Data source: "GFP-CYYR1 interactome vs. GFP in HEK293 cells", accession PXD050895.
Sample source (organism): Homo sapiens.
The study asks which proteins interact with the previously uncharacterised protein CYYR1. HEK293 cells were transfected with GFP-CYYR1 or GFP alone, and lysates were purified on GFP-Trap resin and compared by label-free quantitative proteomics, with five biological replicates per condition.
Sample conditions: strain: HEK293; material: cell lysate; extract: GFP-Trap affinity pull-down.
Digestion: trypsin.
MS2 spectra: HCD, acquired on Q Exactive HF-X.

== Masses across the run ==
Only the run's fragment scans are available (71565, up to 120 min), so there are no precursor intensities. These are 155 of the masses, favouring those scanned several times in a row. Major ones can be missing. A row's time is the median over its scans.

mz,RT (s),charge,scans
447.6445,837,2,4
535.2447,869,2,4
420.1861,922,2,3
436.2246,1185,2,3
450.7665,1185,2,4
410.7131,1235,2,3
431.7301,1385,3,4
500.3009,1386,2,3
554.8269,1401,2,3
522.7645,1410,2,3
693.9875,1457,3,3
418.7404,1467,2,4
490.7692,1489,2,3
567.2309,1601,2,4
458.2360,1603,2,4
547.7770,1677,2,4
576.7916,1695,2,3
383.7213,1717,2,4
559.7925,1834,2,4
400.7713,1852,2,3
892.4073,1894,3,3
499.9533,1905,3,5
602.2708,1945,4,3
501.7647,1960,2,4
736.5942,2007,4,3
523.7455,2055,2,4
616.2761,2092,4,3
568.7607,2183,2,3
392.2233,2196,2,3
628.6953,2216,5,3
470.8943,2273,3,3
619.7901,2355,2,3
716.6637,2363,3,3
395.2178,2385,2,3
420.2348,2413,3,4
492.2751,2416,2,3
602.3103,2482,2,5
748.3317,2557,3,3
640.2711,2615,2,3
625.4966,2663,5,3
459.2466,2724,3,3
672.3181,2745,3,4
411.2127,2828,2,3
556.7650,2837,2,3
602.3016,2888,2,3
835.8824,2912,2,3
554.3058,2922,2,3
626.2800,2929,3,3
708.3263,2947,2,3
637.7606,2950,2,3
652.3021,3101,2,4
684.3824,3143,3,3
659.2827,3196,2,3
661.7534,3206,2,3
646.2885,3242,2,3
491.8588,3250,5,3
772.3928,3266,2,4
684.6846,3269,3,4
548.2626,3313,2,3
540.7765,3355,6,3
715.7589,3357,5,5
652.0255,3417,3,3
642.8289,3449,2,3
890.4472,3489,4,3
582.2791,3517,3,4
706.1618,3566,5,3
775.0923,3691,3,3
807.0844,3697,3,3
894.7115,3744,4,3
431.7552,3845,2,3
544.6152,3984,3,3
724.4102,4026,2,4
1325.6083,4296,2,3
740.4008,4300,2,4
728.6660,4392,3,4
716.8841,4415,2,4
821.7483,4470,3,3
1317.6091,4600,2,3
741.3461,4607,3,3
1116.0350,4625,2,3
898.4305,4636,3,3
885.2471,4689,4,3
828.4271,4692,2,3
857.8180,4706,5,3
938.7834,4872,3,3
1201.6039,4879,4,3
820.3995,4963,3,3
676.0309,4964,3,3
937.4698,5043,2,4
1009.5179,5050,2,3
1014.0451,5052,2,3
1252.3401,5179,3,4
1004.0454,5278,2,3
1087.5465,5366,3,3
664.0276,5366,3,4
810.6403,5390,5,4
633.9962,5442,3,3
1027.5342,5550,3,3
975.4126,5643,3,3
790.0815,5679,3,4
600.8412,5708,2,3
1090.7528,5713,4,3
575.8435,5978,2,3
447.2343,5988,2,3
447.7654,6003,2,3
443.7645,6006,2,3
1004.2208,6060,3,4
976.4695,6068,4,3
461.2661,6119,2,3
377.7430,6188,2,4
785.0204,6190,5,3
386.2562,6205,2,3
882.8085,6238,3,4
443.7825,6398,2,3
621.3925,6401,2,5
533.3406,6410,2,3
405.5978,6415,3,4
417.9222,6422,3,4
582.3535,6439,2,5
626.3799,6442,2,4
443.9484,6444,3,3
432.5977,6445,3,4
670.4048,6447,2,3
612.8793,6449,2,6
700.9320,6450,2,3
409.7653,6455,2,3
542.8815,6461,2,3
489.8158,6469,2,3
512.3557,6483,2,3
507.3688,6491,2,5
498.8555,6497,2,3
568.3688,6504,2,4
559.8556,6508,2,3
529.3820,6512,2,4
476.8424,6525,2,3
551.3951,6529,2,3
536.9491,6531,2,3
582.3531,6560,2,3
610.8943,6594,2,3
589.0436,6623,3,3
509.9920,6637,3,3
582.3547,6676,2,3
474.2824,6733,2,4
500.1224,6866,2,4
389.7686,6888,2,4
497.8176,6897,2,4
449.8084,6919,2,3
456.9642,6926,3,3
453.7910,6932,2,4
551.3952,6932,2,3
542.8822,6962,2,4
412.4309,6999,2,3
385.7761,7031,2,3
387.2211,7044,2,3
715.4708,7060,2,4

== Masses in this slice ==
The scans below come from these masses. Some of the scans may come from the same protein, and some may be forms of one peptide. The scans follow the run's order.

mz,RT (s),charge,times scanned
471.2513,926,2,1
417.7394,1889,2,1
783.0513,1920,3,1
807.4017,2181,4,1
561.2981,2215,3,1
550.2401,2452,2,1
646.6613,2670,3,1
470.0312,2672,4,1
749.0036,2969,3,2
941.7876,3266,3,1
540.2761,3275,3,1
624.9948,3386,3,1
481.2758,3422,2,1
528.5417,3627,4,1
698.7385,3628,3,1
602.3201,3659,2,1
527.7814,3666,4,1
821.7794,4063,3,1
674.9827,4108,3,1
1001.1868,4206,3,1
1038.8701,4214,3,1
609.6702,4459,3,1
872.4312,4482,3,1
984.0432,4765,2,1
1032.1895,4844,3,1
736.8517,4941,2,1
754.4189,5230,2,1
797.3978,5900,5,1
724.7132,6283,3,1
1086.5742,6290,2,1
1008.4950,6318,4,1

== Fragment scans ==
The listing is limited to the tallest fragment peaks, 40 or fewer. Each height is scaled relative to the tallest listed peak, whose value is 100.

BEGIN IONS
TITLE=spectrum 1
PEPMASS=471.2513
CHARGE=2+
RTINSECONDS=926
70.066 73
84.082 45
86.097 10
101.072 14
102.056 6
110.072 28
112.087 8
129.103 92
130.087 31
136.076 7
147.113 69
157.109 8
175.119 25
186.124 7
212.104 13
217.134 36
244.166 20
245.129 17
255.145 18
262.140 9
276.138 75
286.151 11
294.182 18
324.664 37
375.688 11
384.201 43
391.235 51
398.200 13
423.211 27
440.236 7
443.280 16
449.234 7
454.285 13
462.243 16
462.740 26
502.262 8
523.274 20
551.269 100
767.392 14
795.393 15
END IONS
Rank 1: REHQPFK, 99%
From: RNA ligase 1 (RLIG1, Q8N999)
Assignments: 551.269 b4 | 129.103 y1-H2O | 276.138 b4^2+ | 70.066 immonium P | 147.113 y1 | 391.235 y3 | 84.082 immonium K-NH3 | 324.664 b5^2+ | 217.134 internal PF-CO | 130.087 y1-NH3 | 110.072 immonium H | 423.211 b3 | 462.740 prec-NH3^2+ | 523.274 a4 | 294.182 y2 | 245.129 internal PF | 462.243 prec-H2O^2+ | 795.393 b6 | 767.392 a6 | 101.072 immonium Q | 398.200 b6^2+ | 286.151 b2 | 112.087 immonium R-NH3 | 502.262 y4-NH3 | 102.056 immonium E

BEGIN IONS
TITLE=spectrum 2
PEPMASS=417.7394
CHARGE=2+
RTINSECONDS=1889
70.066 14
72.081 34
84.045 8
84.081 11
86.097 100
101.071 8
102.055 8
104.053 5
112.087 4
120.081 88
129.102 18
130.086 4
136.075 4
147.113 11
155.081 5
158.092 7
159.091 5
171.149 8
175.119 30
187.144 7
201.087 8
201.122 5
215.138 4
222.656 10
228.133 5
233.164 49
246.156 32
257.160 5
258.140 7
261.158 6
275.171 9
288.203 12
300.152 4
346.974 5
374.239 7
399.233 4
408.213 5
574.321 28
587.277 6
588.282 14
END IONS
Rank 1: FIAEVQK, 90%
From: Melanoma-associated antigen D1 (MAGED1, Q9Y5V3)
Assignments: 86.097 immonium L/I | 120.081 immonium F | 233.164 a2 | 72.081 immonium V | 574.321 y5 | 129.102 y1-H2O | 84.081 immonium K-NH3 | 147.113 y1 | 275.171 y2 | 84.045 immonium E-H2O | 102.055 immonium E | 201.087 internal AE | 101.071 immonium Q | 374.239 y3 | 261.158 b2 | 257.160 y2-H2O | 228.133 internal VQ | 300.152 internal AEV | 130.086 y1-NH3

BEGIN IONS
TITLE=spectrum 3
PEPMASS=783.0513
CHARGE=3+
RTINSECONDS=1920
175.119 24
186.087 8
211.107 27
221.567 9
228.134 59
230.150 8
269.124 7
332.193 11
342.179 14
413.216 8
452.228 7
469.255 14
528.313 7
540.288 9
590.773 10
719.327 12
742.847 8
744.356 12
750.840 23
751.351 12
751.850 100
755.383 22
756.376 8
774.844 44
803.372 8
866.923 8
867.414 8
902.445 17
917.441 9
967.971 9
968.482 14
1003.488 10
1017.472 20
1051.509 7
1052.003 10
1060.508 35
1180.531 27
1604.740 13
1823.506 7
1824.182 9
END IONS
Rank 1: VQNATTKGPNGVYDFSQAHNAK, 99%
From: Melanoma-associated antigen D1 (MAGED1, Q9Y5V3)
Assignments: 228.134 b2 | 1060.508 y20^2+ | 1180.531 y10 | 211.107 b2-NH3 | 755.383 y7 | 1017.472 y9 | 902.445 y8 | 342.179 b3 | 469.255 y4 | 1604.740 y15 | 332.193 y3 | 1003.488 y19^2+ | 1052.003 y20-NH3^2+ | 590.773 y10^2+ | 540.288 y5 | 967.971 y18^2+ | 917.441 y17^2+ | 186.087 internal NA | 230.150 internal TK | 866.923 y16^2+ | 413.216 b4 | 269.124 internal GPN | 1051.509 b11-NH3 | 452.228 y4-NH3

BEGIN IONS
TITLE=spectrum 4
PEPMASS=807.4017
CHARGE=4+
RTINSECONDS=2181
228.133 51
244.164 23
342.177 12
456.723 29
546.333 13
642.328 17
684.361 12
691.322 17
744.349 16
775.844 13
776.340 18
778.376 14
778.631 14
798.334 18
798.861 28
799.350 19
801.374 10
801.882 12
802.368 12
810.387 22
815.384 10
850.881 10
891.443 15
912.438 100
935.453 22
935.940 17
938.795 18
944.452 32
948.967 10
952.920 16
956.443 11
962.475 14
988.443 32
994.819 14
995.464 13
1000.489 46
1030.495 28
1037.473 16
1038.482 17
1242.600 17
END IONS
Compared with scan 3, the neutral mass is about 879.45 Da heavier. The peaks in common include that scan's b2 and b3. Shifted by that mass, divided by the ion's charge: scan 3's y10^2+ to 1030.495 (y18^2+ here).
Rank 1: VQNATTKGPNGVYDFSQAHNAKDVPNTQPK, 90%
From: Melanoma-associated antigen D1 (MAGED1, Q9Y5V3)
Assignments: 228.133 b2 | 1000.489 y28^3+ | 1030.495 y18^2+ | 244.164 y2 | 938.795 y26^3+ | 1242.600 y23^2+ | 891.443 y16^2+ | 962.475 y27^3+ | 684.361 y6 | 342.177 b3 | 815.384 b23^3+ | 948.967 y17^2+

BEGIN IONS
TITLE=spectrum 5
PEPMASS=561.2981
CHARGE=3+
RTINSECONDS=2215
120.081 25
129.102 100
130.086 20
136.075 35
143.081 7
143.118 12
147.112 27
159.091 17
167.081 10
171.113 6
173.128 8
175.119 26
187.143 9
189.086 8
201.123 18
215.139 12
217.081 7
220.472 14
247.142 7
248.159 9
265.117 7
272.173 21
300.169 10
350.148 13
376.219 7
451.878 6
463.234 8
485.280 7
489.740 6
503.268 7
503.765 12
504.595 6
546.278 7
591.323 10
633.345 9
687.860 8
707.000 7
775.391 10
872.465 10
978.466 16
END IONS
Rank 1: KYWLISEEEKTQK, 90%
From: F-box only protein 3 (FBXO3, Q9UK99)
Assignments: 129.102 y1-H2O | 136.075 immonium Y | 147.112 y1 | 130.086 y1-NH3 | 159.091 immonium W | 978.466 y8 | 591.323 b4 | 633.345 y5 | 546.278 y9^2+ | 376.219 y3 | 489.740 y8^2+

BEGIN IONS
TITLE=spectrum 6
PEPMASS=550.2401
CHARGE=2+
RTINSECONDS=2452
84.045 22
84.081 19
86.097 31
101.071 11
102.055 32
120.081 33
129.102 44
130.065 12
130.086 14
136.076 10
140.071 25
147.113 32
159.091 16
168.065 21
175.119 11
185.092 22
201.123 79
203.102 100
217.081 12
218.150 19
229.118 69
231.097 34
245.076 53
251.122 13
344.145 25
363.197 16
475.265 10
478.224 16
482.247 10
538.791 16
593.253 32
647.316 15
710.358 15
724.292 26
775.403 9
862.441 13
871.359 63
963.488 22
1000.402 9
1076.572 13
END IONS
Rank 1: VEFMDDTSR, 99%
From: Small ribosomal subunit protein eS28 (RPS28, P62857)
Assignments: 201.123 a2 | 229.118 b2 | 871.359 y7 | 120.081 immonium F | 593.253 y5 | 102.055 immonium E | 724.292 y6 | 84.045 immonium E-H2O | 478.224 y4 | 363.197 y3 | 175.119 y1 | 1000.402 y8

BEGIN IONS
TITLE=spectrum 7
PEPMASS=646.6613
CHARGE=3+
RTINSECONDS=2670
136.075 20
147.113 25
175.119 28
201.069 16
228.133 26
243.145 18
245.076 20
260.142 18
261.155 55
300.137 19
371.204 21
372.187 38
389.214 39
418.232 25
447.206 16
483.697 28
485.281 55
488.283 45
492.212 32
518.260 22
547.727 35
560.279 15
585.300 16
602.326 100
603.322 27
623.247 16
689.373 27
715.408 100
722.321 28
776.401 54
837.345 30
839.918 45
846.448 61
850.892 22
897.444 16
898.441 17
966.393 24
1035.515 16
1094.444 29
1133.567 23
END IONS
Rank 1: KMPCVFVTEVKEEPSSK, 90%
From: RNA ligase 1 (RLIG1, Q8N999)
Assignments: 839.918 y15^2+ | 418.232 y4 | 147.113 y1 | 1133.567 y10 | 518.260 b9^2+ | 260.142 b2 | 1035.515 b9
Likely co-fragmented peptide: MSM[Oxidation]KEVDEQMLNVQNK, 3+, precursor 647.30. Ions: 261.155 y2 | 389.214 y3 | 488.283 y4 | 602.326 y5 | 715.408 y6 | 722.321 b6 | 837.345 b7 | 846.448 y7 | 966.393 b8 | 1094.444 b9

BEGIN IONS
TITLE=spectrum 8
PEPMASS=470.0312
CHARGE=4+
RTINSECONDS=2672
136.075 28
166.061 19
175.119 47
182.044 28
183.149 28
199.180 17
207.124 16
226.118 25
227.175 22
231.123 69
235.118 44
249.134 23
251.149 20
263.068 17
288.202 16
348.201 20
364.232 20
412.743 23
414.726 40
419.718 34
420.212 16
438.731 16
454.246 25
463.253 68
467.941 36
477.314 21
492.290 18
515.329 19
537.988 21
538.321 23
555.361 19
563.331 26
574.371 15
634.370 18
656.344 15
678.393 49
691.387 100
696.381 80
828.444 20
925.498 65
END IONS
Rank 1: KHPLHLLIPHGAFQIR, 99%
From: RNA ligase 1 (RLIG1, Q8N999)
Assignments: 691.387 y6 | 463.253 y8^2+ | 925.498 y8 | 175.119 y1 | 414.726 y7^2+ | 467.941 y12^3+ | 563.331 y4 | 538.321 y14^3+ isotope | 249.134 b2-NH3 | 537.988 y14^3+ | 477.314 internal LHLL | 828.444 y7 | 348.201 internal HPL | 364.232 internal LHL | 634.370 y5 | 288.202 y2 | 574.371 internal PLHLL

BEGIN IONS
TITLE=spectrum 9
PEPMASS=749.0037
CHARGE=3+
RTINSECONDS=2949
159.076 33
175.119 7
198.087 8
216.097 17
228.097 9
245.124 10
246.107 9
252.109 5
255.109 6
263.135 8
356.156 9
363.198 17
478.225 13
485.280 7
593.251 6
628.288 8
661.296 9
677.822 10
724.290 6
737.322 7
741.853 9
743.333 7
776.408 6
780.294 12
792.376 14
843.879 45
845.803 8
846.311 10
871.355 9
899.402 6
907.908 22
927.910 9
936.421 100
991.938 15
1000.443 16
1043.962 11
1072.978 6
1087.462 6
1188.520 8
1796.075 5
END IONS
Relative to scan 6, the neutral mass is about 1145.52 Da heavier. The peaks in common include that scan's y1, y3, y4, y5, y6 and y7.
Rank 1: TGSQGQCTQVRVEFMDDTSR, 99%
From: Small ribosomal subunit protein eS28 (RPS28, P62857)
Assignments: 936.421 y16^2+ | 843.879 y14^2+ | 159.076 b2 | 907.908 y15^2+ | 363.198 y3 | 216.097 internal SQ | 1000.443 y17^2+ | 991.938 y17-NH3^2+ | 792.376 y13^2+ | 478.225 y4 | 1043.962 y18^2+ | 245.124 y2-NH3 | 677.822 y11^2+ | 871.355 y7 | 927.910 y16-NH3^2+ | 741.853 y12^2+ | 246.107 b3 | 228.097 b3-H2O | 356.156 b4-H2O | 628.288 y10^2+ | 198.087 internal SQ-H2O | 175.119 y1 | 743.333 prec-NH3^3+ | 485.280 internal TQVR | 593.251 y5 | 899.402 y15-NH3^2+ | 724.290 y6

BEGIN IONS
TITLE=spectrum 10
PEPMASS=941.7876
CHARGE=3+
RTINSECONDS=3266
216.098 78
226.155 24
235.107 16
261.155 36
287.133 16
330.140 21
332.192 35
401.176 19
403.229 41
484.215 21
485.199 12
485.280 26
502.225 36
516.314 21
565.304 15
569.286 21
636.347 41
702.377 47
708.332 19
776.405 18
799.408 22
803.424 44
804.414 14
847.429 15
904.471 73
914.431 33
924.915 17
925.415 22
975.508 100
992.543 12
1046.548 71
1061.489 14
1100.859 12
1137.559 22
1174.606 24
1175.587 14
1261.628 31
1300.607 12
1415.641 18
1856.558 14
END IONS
Rank 1: SQNATPKGPNAAYDFSQAATTGELAANK, 99%
From: Melanoma-associated antigen D1 (MAGED1, Q9Y5V3)
Assignments: 975.508 y10 | 216.098 b2 | 904.471 y9 | 1046.548 y11 | 702.377 y7 | 803.424 y8 | 403.229 y4 | 261.155 y2 | 502.225 b5 | 332.192 y3 | 1261.628 y13 | 1174.606 y12 | 226.155 internal PK | 925.415 b18^2+ isotope | 1137.559 b12 | 569.286 b12^2+ | 330.140 b3 | 484.215 b5-H2O | 516.314 y5 | 708.332 b14^2+ | 401.176 b4 | 1415.641 b14 | 924.915 b18^2+ | 287.133 internal NAT | 235.107 internal AY | 565.304 internal PKGPNA | 1061.489 b21^2+ | 1300.607 b13 | 485.199 b5-NH3

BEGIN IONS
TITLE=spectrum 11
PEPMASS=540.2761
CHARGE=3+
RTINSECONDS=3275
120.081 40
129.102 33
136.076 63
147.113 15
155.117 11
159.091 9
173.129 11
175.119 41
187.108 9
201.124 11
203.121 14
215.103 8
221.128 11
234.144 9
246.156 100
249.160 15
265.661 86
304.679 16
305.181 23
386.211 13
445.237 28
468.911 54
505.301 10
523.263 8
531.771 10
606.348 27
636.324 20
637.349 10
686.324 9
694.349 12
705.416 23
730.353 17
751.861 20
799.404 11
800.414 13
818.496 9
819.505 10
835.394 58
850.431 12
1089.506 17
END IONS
Rank 1: VDMLRDIMDAQRR, 90%
From: Signal recognition particle receptor subunit alpha (SRPRA, P08240)
Assignments: 265.661 y4^2+ | 468.911 y11^3+ | 175.119 y1 | 445.237 y7^2+ | 751.861 y12-NH3^2+ | 730.353 b6 | 1089.506 b9 | 694.349 y11-NH3^2+ | 187.108 a2 | 215.103 b2

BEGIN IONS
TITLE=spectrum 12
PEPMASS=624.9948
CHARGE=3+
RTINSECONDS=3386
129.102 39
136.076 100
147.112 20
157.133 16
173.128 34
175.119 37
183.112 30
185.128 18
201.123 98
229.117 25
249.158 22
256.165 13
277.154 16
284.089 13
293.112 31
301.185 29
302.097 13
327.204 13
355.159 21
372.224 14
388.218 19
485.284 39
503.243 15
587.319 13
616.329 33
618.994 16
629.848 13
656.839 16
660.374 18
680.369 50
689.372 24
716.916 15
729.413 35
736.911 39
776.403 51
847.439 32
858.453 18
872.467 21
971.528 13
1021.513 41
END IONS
Rank 1: EGDVLTLLESEREARR, 90%
From: Small ribosomal subunit protein eS28 (RPS28, P62857)
Assignments: 680.369 y11^2+ | 736.911 y12^2+ | 175.119 y1 | 872.467 y15^2+ | 618.994 prec-H2O^3+ | 302.097 b3 | 284.089 b3-H2O | 629.848 y10^2+
Likely co-fragmented peptide: EVYELLDSPGK, 2+, precursor 625.32. Ions: 147.112 y1 | 229.117 b2 | 301.185 y3 | 388.218 y4 | 503.243 y5 | 616.329 y6 | 729.413 y7 | 858.453 y8 | 1021.513 y9

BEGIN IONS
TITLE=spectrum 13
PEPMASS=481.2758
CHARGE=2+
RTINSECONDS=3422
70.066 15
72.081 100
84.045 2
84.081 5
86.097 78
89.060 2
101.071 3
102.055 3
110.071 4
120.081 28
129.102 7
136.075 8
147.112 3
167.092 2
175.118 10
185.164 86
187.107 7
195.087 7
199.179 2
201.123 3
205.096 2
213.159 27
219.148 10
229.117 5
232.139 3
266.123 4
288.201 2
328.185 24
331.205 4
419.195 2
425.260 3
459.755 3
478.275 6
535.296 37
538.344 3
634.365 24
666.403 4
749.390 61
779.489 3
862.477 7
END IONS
Rank 1: VLDVGFVGR, 99%
From: Mitochondrial import inner membrane translocase subunit Tim29 (TIMM29, Q9BSF4)
Assignments: 72.081 immonium V | 185.164 a2 | 86.097 immonium L/I | 749.390 y7 | 535.296 y5 | 120.081 immonium F | 213.159 b2 | 634.365 y6 | 328.185 b3 | 175.118 y1 | 862.477 y8 | 478.275 y4 | 229.117 internal LD | 331.205 y3 | 201.123 internal LD-CO | 232.139 y2 | 205.096 internal GF
Likely co-fragmented peptide: VFGSDSALQIHLR, 3+, precursor 481.59. Ions: 288.201 y2 | 425.260 y3 | 538.344 y4 | 666.403 y5 | 779.489 y6

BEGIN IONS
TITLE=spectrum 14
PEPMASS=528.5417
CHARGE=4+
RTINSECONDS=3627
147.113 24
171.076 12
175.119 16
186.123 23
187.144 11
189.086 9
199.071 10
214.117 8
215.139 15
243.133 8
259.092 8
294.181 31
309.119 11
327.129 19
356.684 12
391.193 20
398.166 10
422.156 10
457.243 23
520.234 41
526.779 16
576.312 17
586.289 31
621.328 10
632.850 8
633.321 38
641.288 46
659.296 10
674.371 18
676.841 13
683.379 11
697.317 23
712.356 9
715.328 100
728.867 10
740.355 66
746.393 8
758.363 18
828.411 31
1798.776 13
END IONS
Rank 1: NVKGPVREGDVLTLLESER, 99%
From: Small ribosomal subunit protein eS28 (RPS28, P62857)
Assignments: 520.234 y4 | 633.321 y5 | 186.123 a2 | 391.193 y3 | 674.371 b13-H2O^2+ | 576.312 b11^2+ | 175.119 y1 | 526.779 b10^2+ | 683.379 b13^2+ | 214.117 b2 | 632.850 b12^2+ | 746.393 y6
Likely co-fragmented peptide: ESQAKDVIEEYFK, 3+, precursor 529.26. Ions: 147.113 y1 | 294.181 y2 | 457.243 y3 | 586.289 y4 | 659.296 b6 | 715.328 y5 | 758.363 b7 | 828.411 y6

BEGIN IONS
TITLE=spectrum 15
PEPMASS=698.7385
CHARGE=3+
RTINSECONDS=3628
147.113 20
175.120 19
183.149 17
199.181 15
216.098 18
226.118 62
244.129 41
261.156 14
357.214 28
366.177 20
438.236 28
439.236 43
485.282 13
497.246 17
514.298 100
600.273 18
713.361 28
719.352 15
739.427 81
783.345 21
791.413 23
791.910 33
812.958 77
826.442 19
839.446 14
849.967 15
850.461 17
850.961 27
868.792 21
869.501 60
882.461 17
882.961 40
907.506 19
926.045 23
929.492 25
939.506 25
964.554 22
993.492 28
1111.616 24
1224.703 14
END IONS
Rank 1: GSVLLFPSRPGLLKDPGVGGK, 90%
From: tRNA (34-2'-O)-methyltransferase regulator WDR6 (WDR6, Q9NNW5)
Assignments: 514.298 y6 | 739.427 y15^2+ | 812.958 y16^2+ | 226.118 b3-H2O | 869.501 y17^2+ | 244.129 b3 | 357.214 b4 | 1111.616 b11 | 926.045 y18^2+ | 147.113 y1 | 1224.703 b12 | 261.156 y3

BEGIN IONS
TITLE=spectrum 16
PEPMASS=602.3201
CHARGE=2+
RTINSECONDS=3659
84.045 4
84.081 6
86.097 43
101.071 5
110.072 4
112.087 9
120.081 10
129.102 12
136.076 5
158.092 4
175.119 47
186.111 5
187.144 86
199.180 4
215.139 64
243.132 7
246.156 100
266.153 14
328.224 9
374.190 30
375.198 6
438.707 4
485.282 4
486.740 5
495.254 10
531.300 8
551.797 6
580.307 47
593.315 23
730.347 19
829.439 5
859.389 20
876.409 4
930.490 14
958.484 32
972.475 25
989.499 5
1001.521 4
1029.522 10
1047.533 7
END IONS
Rank 1: TLLESEREAR, 99%
From: Small ribosomal subunit protein eS28 (RPS28, P62857)
Assignments: 246.156 y2 | 187.144 a2 | 215.139 b2 | 175.119 y1 | 86.097 immonium L/I | 958.484 b8 | 374.190 y6^2+ | 972.475 y8-NH3 | 593.315 prec-H2O^2+ | 859.389 y7-NH3 | 730.347 y6-NH3 | 930.490 a8 | 495.254 y8^2+ | 1029.522 b9 | 112.087 immonium R-NH3 | 328.224 b3 | 531.300 y4 | 243.132 internal LE | 375.198 y3 | 551.797 y9^2+ | 829.439 b7 | 989.499 y8 | 486.740 y8-NH3^2+ | 1001.521 a9 | 876.409 y7 | 158.092 y1-NH3 | 84.045 immonium E-H2O | 438.707 y7^2+

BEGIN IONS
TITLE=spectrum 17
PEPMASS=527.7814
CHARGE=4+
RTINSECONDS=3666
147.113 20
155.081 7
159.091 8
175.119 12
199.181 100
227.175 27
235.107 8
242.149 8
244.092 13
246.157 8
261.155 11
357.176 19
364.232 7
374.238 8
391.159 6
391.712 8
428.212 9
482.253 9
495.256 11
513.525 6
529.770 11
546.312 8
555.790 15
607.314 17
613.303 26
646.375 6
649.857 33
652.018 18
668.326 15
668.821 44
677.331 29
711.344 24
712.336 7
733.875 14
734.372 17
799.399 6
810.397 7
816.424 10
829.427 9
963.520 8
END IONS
Rank 1: GPVREGDVLT[Dehydrated]LLESEREAR, 15%; alternatively GPVREGDVLTLLESE[Dehydrated]REAR, 5%; alternatively GPVREGDVLTLLESERE[Dehydrated]AR, 5%; alternatively GPVREGDVLTLLES[Dehydrated]EREAR, 5%
Localization is not certain.
From: Small ribosomal subunit protein eS28 (RPS28, P62857), if the peptide is right
Assignments for the first candidate: 649.857 y11^2+ | 711.344 b7 | 652.018 y17^3+ | 175.119 y1 | 495.256 y8^2+ | 246.157 y2 | 155.081 b2 | 513.525 y18^4+

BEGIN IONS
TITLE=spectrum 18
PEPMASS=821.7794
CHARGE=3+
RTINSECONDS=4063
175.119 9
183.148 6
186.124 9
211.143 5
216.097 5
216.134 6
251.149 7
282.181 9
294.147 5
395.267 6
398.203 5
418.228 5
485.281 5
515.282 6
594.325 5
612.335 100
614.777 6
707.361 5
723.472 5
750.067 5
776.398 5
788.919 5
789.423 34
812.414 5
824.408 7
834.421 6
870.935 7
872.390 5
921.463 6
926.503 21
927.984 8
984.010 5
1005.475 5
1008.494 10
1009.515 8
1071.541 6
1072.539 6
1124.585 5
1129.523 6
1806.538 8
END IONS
Rank 1: KSPLALLAQTCSQIGKPDPPPSSK, 90%
From: Zinc finger protein 703 (ZNF703, Q9H7S9)
Assignments: 612.335 y6 | 926.503 b18^2+ | 282.181 internal PLA | 186.124 internal GK | 1009.515 y10 | 824.408 y8 | 870.935 y17^2+ | 515.282 y5 | 395.267 internal PLAL | 183.148 internal PL-CO | 216.134 b2 | 1124.585 y22^2+ | 216.097 internal SQ | 723.472 b7 | 418.228 y4 | 211.143 internal PL | 594.325 y6-H2O | 984.010 y19^2+ | 398.203 internal GKPD | 750.067 y22^3+

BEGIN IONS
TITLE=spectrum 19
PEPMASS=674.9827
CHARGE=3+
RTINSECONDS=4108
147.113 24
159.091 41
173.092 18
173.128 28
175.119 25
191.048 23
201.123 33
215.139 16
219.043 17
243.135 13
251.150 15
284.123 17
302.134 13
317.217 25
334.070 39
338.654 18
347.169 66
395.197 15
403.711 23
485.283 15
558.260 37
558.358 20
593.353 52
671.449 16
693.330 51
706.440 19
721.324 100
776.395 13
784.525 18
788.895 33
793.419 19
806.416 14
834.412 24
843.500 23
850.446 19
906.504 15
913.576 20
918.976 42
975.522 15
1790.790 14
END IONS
Rank 1: DCDINDDEFLHLPAHLR, 90%
From: Mitochondrial import inner membrane translocase subunit Tim29 (TIMM29, Q9BSF4)
Assignments: 593.353 y5 | 334.070 b3 | 788.895 y13^2+ | 175.119 y1 | 191.048 a2 | 843.500 y7 | 706.440 y6 | 219.043 b2

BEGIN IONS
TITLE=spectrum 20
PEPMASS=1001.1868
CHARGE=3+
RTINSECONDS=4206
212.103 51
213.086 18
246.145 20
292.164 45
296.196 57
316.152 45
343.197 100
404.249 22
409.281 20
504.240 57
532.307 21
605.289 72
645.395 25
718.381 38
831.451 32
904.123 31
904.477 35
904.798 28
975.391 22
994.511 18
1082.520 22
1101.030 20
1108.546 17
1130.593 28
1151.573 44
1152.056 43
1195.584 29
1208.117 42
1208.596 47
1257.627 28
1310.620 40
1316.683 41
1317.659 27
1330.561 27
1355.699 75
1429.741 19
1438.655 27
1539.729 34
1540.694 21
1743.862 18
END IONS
Rank 1: YKPVVLTDDQVDQALWEEQVLQKEK, 99%
From: Mitochondrial import inner membrane translocase subunit Tim29 (TIMM29, Q9BSF4)
Assignments: 1355.699 y23^2+ | 296.196 internal PVV | 292.164 b2 | 1151.573 y19^2+ | 1208.117 y20^2+ | 1316.683 y10 | 1130.593 y9 | 1257.627 y21^2+ | 645.395 y5 | 404.249 y3 | 532.307 y4 | 1101.030 y18^2+ | 409.281 internal PVVL | 1429.741 y11 | 1743.862 y14

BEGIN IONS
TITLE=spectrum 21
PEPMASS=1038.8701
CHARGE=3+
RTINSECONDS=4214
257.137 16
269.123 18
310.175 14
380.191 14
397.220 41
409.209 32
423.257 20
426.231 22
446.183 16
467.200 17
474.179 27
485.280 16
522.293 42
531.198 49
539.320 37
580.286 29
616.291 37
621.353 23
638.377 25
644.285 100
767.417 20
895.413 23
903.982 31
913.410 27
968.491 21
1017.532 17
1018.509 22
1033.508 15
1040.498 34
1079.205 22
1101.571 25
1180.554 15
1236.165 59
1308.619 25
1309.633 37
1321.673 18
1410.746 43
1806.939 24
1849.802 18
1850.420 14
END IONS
Rank 1: [Acetyl]-M[Oxidation]FHGIPATPGIGAPGNKPELYEEVKLYK, 90%
From: Vacuolar protein sorting-associated protein 28 homolog (VPS28, Q9UK41)
Assignments: 644.285 b5 | 1236.165 y23^2+ | 531.198 b4 | 1410.746 y11 | 397.220 internal PGNK | 616.291 a5 | 1309.633 b13 isotope | 903.982 y15^2+ | 580.286 b5-CH4SO | 913.410 b8 | 474.179 b3 | 1308.619 b13 | 1806.939 y15 | 895.413 b8-H2O | 423.257 y3 | 269.123 internal PGN | 467.200 b4-CH4SO | 1017.532 prec-CH4SO^3+ | 446.183 a3 | 310.175 y2

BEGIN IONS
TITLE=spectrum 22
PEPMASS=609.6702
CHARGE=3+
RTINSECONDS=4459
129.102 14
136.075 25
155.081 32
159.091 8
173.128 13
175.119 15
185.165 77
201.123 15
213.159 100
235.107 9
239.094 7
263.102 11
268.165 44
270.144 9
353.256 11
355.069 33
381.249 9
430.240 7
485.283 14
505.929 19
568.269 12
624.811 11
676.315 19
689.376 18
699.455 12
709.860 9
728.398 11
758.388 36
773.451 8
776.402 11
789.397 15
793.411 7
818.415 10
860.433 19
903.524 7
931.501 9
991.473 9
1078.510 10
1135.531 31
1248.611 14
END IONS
Rank 1: LVVPGLLGSMALSNHYR, 99%
From: F-box only protein 3 (FBXO3, Q9UK99)
Assignments: 213.159 b2 | 185.165 a2 | 268.165 internal PGL | 758.388 y14^2+ | 155.081 internal PG | 1135.531 y10 | 136.075 immonium Y | 505.929 y14^3+ | 676.315 y5 | 860.433 y7 | 789.397 y6 | 175.119 y1 | 201.123 internal LS | 1248.611 y11 | 173.128 internal LS-CO | 568.269 y10^2+ | 624.811 y11^2+ | 1078.510 y9 | 381.249 internal PGLL | 991.473 y8 | 709.860 y13^2+

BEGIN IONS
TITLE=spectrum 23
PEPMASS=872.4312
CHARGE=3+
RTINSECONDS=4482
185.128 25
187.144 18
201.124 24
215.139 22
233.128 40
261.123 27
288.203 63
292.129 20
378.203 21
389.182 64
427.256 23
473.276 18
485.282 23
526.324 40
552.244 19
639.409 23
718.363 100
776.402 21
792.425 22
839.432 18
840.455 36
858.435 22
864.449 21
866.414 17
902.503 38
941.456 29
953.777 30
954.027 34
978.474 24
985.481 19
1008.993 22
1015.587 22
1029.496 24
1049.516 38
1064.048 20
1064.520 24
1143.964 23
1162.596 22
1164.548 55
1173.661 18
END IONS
Rank 1: SIFDGFRDFQTETIRQEQELR, 60%
From: UBX domain-containing protein 7 (UBXN7, O94888), if the peptide is right
Assignments: 288.203 y2 | 1164.548 b19^2+ | 201.124 b2 | 839.432 y13^2+ | 866.414 prec-H2O^3+

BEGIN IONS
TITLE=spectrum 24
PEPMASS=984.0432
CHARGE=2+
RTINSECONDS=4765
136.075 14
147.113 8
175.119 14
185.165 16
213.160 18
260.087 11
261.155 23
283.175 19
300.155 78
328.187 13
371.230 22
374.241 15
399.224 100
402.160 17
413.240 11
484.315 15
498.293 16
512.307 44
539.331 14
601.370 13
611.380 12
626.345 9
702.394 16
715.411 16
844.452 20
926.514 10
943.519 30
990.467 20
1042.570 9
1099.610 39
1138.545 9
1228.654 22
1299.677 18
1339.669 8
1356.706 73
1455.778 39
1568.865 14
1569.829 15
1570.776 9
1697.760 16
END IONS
Rank 1: ADLVIVGAEGVVENGGIINK, 99%
From: Translation initiation factor eIF2B subunit alpha (EIF2B1, Q14232)
Assignments: 399.224 b4 | 300.155 b3 | 1356.706 y14 | 512.307 b5 | 1455.778 y15 | 1099.610 y11 | 943.519 y9 | 261.155 y2 | 371.230 a4 | 1228.654 y12 | 844.452 y8 | 213.160 internal LV | 715.411 y7 | 185.165 internal LV-CO | 374.241 y3 | 484.315 a5 | 1568.865 y16 | 601.370 y6 | 328.187 internal DLV | 611.380 b6 | 147.113 y1

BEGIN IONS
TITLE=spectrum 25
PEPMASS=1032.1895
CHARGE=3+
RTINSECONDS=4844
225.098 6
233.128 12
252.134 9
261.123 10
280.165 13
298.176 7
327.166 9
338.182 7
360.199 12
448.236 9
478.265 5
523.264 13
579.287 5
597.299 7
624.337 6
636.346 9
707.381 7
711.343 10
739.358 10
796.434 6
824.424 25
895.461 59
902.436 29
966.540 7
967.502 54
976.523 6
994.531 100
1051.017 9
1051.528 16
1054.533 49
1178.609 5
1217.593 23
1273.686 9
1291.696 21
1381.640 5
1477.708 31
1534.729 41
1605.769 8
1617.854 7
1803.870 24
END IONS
Rank 1: SHLSTAGGLAVPSLPTAGPYYSPYALYGQR, 99%
From: Zinc finger protein 703 (ZNF703, Q9H7S9)
Assignments: 994.531 b11 | 895.461 b10 | 967.502 y8 | 1054.533 y9 | 1534.729 y13 | 1477.708 y12 | 902.436 y16^2+ | 824.424 b9 | 1803.870 y16 | 1217.593 y10 | 1291.696 b14 | 280.165 internal PSL-H2O | 523.264 y4 | 233.128 internal PY-CO | 360.199 y3 | 711.343 b8 | 261.123 internal PY | 739.358 y12^2+ | 1051.017 y19^2+ | 1273.686 b14-H2O | 448.236 b10^2+ | 327.166 internal PTAG | 636.346 y5 | 1605.769 y14 | 966.540 a11 | 298.176 internal PSL | 707.381 y6 | 1617.854 b18 | 597.299 b6 | 338.182 b3 | 225.098 b2 | 976.523 b11-H2O | 796.434 a9 | 1178.609 b13 | 579.287 b6-H2O

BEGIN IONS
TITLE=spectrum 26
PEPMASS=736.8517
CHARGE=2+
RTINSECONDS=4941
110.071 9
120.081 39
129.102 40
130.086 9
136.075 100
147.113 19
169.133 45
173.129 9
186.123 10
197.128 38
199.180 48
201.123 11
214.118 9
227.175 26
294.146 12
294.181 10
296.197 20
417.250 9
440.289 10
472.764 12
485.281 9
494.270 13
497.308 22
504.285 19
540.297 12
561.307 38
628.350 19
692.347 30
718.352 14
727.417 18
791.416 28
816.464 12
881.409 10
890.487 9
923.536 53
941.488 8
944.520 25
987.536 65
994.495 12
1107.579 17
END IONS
Rank 1: [Acetyl]-MDDKELIEYFK, 90%
From: Translation initiation factor eIF2B subunit alpha (EIF2B1, Q14232)
Assignments: 136.075 immonium Y | 129.102 y1-H2O | 120.081 immonium F | 147.113 y1 | 294.181 y2 | 130.086 y1-NH3 | 941.488 y7

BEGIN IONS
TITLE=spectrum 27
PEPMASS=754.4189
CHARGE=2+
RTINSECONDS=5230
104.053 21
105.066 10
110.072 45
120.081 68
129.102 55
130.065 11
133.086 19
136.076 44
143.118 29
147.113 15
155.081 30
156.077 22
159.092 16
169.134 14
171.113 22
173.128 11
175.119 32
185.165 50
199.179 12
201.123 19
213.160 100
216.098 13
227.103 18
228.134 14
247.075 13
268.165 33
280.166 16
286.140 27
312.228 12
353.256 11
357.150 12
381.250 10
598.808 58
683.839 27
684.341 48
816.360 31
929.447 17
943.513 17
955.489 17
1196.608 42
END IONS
Compared with scan 22, the neutral mass is about 319.17 Da lighter. Recurring here: that scan's b2. Moved by the same mass, divided by the ion's charge: scan 22's y5 to 357.150 (y3 here), y10 to 816.360 (y8 here), y11 to 929.447 (y9 here), y14^2+ to 598.808 (y12^2+ here).
Rank 1: LVVPGLLGSMALSNH, 85%
From: F-box only protein 3 (FBXO3, Q9UK99)
Assignments: 213.160 b2 | 598.808 y12^2+ | 185.165 a2 | 110.072 immonium H | 1196.608 y12 | 268.165 internal PGL | 816.360 y8 | 156.077 y1 | 104.053 immonium M | 929.447 y9 | 357.150 y3 | 312.228 b3 | 381.250 internal PGLL

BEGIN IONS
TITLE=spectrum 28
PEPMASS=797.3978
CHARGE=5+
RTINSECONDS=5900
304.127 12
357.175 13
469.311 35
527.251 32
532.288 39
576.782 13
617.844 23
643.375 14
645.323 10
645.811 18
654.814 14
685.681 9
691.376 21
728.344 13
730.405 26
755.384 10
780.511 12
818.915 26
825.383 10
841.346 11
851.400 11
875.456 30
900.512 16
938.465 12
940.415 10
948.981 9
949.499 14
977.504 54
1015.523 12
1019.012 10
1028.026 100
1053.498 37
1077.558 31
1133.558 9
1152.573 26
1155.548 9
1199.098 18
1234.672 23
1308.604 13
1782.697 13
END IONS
Rank 1: LVEW[Dioxidation]HQLDVSSFLDQVTGFLGEHGQLDGLSSSPPKK, 35%
From: UBX domain-containing protein 7 (UBXN7, O94888), if the peptide is right
Assignments: 1028.026 y20^2+ | 977.504 y19^2+ | 1053.498 b8 | 469.311 y4 | 527.251 b8^2+ | 1077.558 y21^2+ | 875.456 y17^2+ | 730.405 y7 | 818.915 y16^2+ | 1152.573 b9 | 1199.098 y23^2+ | 900.512 y9 | 643.375 y6 | 654.814 b11-H2O^2+ | 1308.604 b11-H2O | 357.175 internal QLD | 728.344 b12-H2O^2+ | 576.782 b9^2+ | 938.465 b7 | 1015.523 y10 | 851.400 b14^2+ | 1019.012 y20-H2O^2+ | 825.383 b6 | 685.681 y20^3+ | 948.981 y18^2+

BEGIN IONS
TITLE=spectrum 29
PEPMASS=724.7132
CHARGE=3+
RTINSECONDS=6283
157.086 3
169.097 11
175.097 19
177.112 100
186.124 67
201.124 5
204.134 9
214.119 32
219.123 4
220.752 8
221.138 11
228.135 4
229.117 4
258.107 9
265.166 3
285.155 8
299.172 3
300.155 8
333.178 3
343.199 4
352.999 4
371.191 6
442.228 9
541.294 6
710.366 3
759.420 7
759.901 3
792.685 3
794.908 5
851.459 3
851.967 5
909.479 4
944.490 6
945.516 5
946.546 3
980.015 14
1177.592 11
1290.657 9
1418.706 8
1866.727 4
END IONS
Rank 1: NVAADIAVQLCESVANKLEGK, 90%
From: Signal recognition particle receptor subunit alpha (SRPRA, P08240)
Assignments: 186.124 a2 | 214.119 b2 | 980.015 y19^2+ | 1177.592 y11 | 258.107 internal AAD | 204.134 y2 | 1290.657 y12 | 285.155 b3 | 300.155 internal ADI | 1418.706 y13 | 371.191 internal AADI | 944.490 y18^2+ | 794.908 y15^2+ | 201.124 internal DI-CO | 851.967 y16^2+ isotope | 229.117 internal DI | 228.135 internal VQ | 299.172 internal AVQ | 851.459 y16^2+ | 333.178 y3

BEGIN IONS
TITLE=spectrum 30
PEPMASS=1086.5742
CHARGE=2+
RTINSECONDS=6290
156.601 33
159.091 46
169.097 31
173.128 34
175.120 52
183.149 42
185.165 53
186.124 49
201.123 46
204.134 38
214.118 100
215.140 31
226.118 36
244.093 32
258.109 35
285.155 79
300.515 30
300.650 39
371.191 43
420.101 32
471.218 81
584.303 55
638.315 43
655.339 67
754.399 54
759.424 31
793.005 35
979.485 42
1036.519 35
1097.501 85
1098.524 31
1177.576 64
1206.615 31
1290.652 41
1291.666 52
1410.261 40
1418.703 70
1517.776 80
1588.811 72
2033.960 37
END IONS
Same neutral mass as scan 29, at another charge and at about the same time. The peaks in common include that scan's b2, b3, y2, y11, y12 and y13.
Rank 1: NVAADIAVQLCESVANKLEGK, 99%
From: Signal recognition particle receptor subunit alpha (SRPRA, P08240)
Assignments: 214.118 b2 | 471.218 b5 | 1517.776 y14 | 285.155 b3 | 1588.811 y15 | 1418.703 y13 | 655.339 b7 | 1177.576 y11 | 584.303 b6 | 754.399 b8 | 1291.666 y12 isotope | 186.124 a2 | 638.315 b7-NH3 | 371.191 internal AADI | 1290.652 y12 | 204.134 y2 | 759.424 y7

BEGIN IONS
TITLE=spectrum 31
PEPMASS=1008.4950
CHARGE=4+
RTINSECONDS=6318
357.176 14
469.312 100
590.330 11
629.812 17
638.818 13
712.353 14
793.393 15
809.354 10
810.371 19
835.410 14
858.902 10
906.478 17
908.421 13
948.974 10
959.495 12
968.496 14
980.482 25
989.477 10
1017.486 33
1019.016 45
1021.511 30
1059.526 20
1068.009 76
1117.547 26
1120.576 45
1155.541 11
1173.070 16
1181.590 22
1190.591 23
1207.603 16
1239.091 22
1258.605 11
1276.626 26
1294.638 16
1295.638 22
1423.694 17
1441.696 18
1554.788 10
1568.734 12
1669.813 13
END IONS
Rank 1: LVEWHQLDVSSFLDQVTGFLGEHGQLDGLSSS[Phospho]PPKK, 65%; alternatively LVEWHQLDVSSFLDQVTGFLGEHGQLDGLSS[Phospho]SPPKK, 10%; alternatively LVEWHQLDVSSFLDQVTGFLGEHGQLDGLS[Phospho]SSPPKK, 10%
Localization is not certain.
From: UBX domain-containing protein 7 (UBXN7, O94888)
Assignments for the first candidate: 469.312 y4 | 1068.009 y20^2+ | 1019.016 b18-H2O^2+ | 1120.576 b9 | 1017.486 y19^2+ | 1021.511 b8 | 1117.547 y21^2+ | 1276.626 b11-H2O | 980.482 y9 | 1190.591 b10-NH3 | 1239.091 y23^2+ | 1181.590 y22^2+ | 1295.638 y24^2+ | 810.371 y7 | 1441.696 b12 | 906.478 b7 | 1423.694 b12-H2O | 1173.070 y22-NH3^2+ | 1294.638 b11 | 1207.603 b10 | 793.393 b6 | 712.353 y20^3+ | 357.176 internal QLD | 968.496 y19-H3PO4^2+ | 835.410 b14^2+ | 638.818 b11-H2O^2+ | 1669.813 b14 | 858.902 y16^2+ | 1554.788 b13 | 948.974 b16^2+

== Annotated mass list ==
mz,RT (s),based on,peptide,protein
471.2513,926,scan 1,REHQPFK,RLIG1
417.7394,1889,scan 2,FIAEVQK,MAGED1
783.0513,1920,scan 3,VQNATTKGPNGVYDFSQAHNAK,MAGED1
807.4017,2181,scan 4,VQNATTKGPNGVYDFSQAHNAKDVPNTQPK,MAGED1
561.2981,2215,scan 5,KYWLISEEEKTQK,FBXO3
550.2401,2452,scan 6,VEFMDDTSR,RPS28
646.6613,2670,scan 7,KMPCVFVTEVKEEPSSK,RLIG1
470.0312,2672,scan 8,KHPLHLLIPHGAFQIR,RLIG1
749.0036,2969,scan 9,TGSQGQCTQVRVEFMDDTSR,RPS28
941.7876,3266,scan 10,SQNATPKGPNAAYDFSQAATTGELAANK,MAGED1
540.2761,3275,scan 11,VDMLRDIMDAQRR,SRPRA
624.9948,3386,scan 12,EGDVLTLLESEREARR,RPS28
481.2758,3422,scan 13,VLDVGFVGR,TIMM29
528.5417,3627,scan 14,NVKGPVREGDVLTLLESER,RPS28
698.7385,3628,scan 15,GSVLLFPSRPGLLKDPGVGGK,WDR6
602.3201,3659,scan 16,TLLESEREAR,RPS28
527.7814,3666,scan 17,GPVREGDVLT[Dehydrated]LLESEREAR (only a guess),"RPS28, if the peptide is right"
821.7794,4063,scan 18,KSPLALLAQTCSQIGKPDPPPSSK,ZNF703
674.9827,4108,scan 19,DCDINDDEFLHLPAHLR,TIMM29
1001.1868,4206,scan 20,YKPVVLTDDQVDQALWEEQVLQKEK,TIMM29
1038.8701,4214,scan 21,[Acetyl]-M[Oxidation]FHGIPATPGIGAPGNKPELYEEVKLYK,VPS28
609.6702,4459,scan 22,LVVPGLLGSMALSNHYR,FBXO3
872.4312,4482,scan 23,SIFDGFRDFQTETIRQEQELR (uncertain),"UBXN7, if the peptide is right"
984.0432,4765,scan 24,ADLVIVGAEGVVENGGIINK,EIF2B1
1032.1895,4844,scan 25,SHLSTAGGLAVPSLPTAGPYYSPYALYGQR,ZNF703
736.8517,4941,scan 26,[Acetyl]-MDDKELIEYFK,EIF2B1
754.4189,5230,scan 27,LVVPGLLGSMALSNH,FBXO3
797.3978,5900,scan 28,LVEW[Dioxidation]HQLDVSSFLDQVTGFLGEHGQLDGLSSSPPKK (only a guess),"UBXN7, if the peptide is right"
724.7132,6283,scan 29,NVAADIAVQLCESVANKLEGK,SRPRA
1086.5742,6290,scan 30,NVAADIAVQLCESVANKLEGK,SRPRA
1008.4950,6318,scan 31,LVEWHQLDVSSFLDQVTGFLGEHGQLDGLSSS[Phospho]PPKK (site uncertain),UBXN7

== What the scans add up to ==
- Scans 1, 7 and 8: 3 peptides of RNA ligase 1 (RLIG1, Q8N999). These scans cover residues 10-33 and 212-227 of its 325 residues.
- Scans 2, 3, 4 and 10: 4 peptides of Melanoma-associated antigen D1 (MAGED1, Q9Y5V3). These scans cover residues 80-109, 114-141 and 650-656 of its 778 residues.
- Scans 5, 22 and 27: 3 peptides of F-box only protein 3 (FBXO3, Q9UK99). These scans cover residues 59-71 and 154-170 of its 471 residues.
- Scans 6, 9, 12, 14 and 16: 5 peptides of Small ribosomal subunit protein eS28 (RPS28, P62857). These scans cover residues 21-40 and 45-67 of its 69 residues. Scan 17 may belong here too.
- Scans 11, 29 and 30: 2 peptides of Signal recognition particle receptor subunit alpha (SRPRA, P08240). These scans cover residues 353-373 and 403-415 of its 638 residues.
- Scans 13, 19 and 20: 3 peptides of Mitochondrial import inner membrane translocase subunit Tim29 (TIMM29, Q9BSF4). These scans cover residues 163-171, 181-197 and 217-241 of its 260 residues.
- Scans 18 and 25: 2 peptides of Zinc finger protein 703 (ZNF703, Q9H7S9). These scans cover residues 86-109 and 551-580 of its 590 residues.
- Scans 24 and 26: 2 peptides of Translation initiation factor eIF2B subunit alpha (EIF2B1, Q14232). These scans cover residues 1-11 and 190-209 of its 305 residues.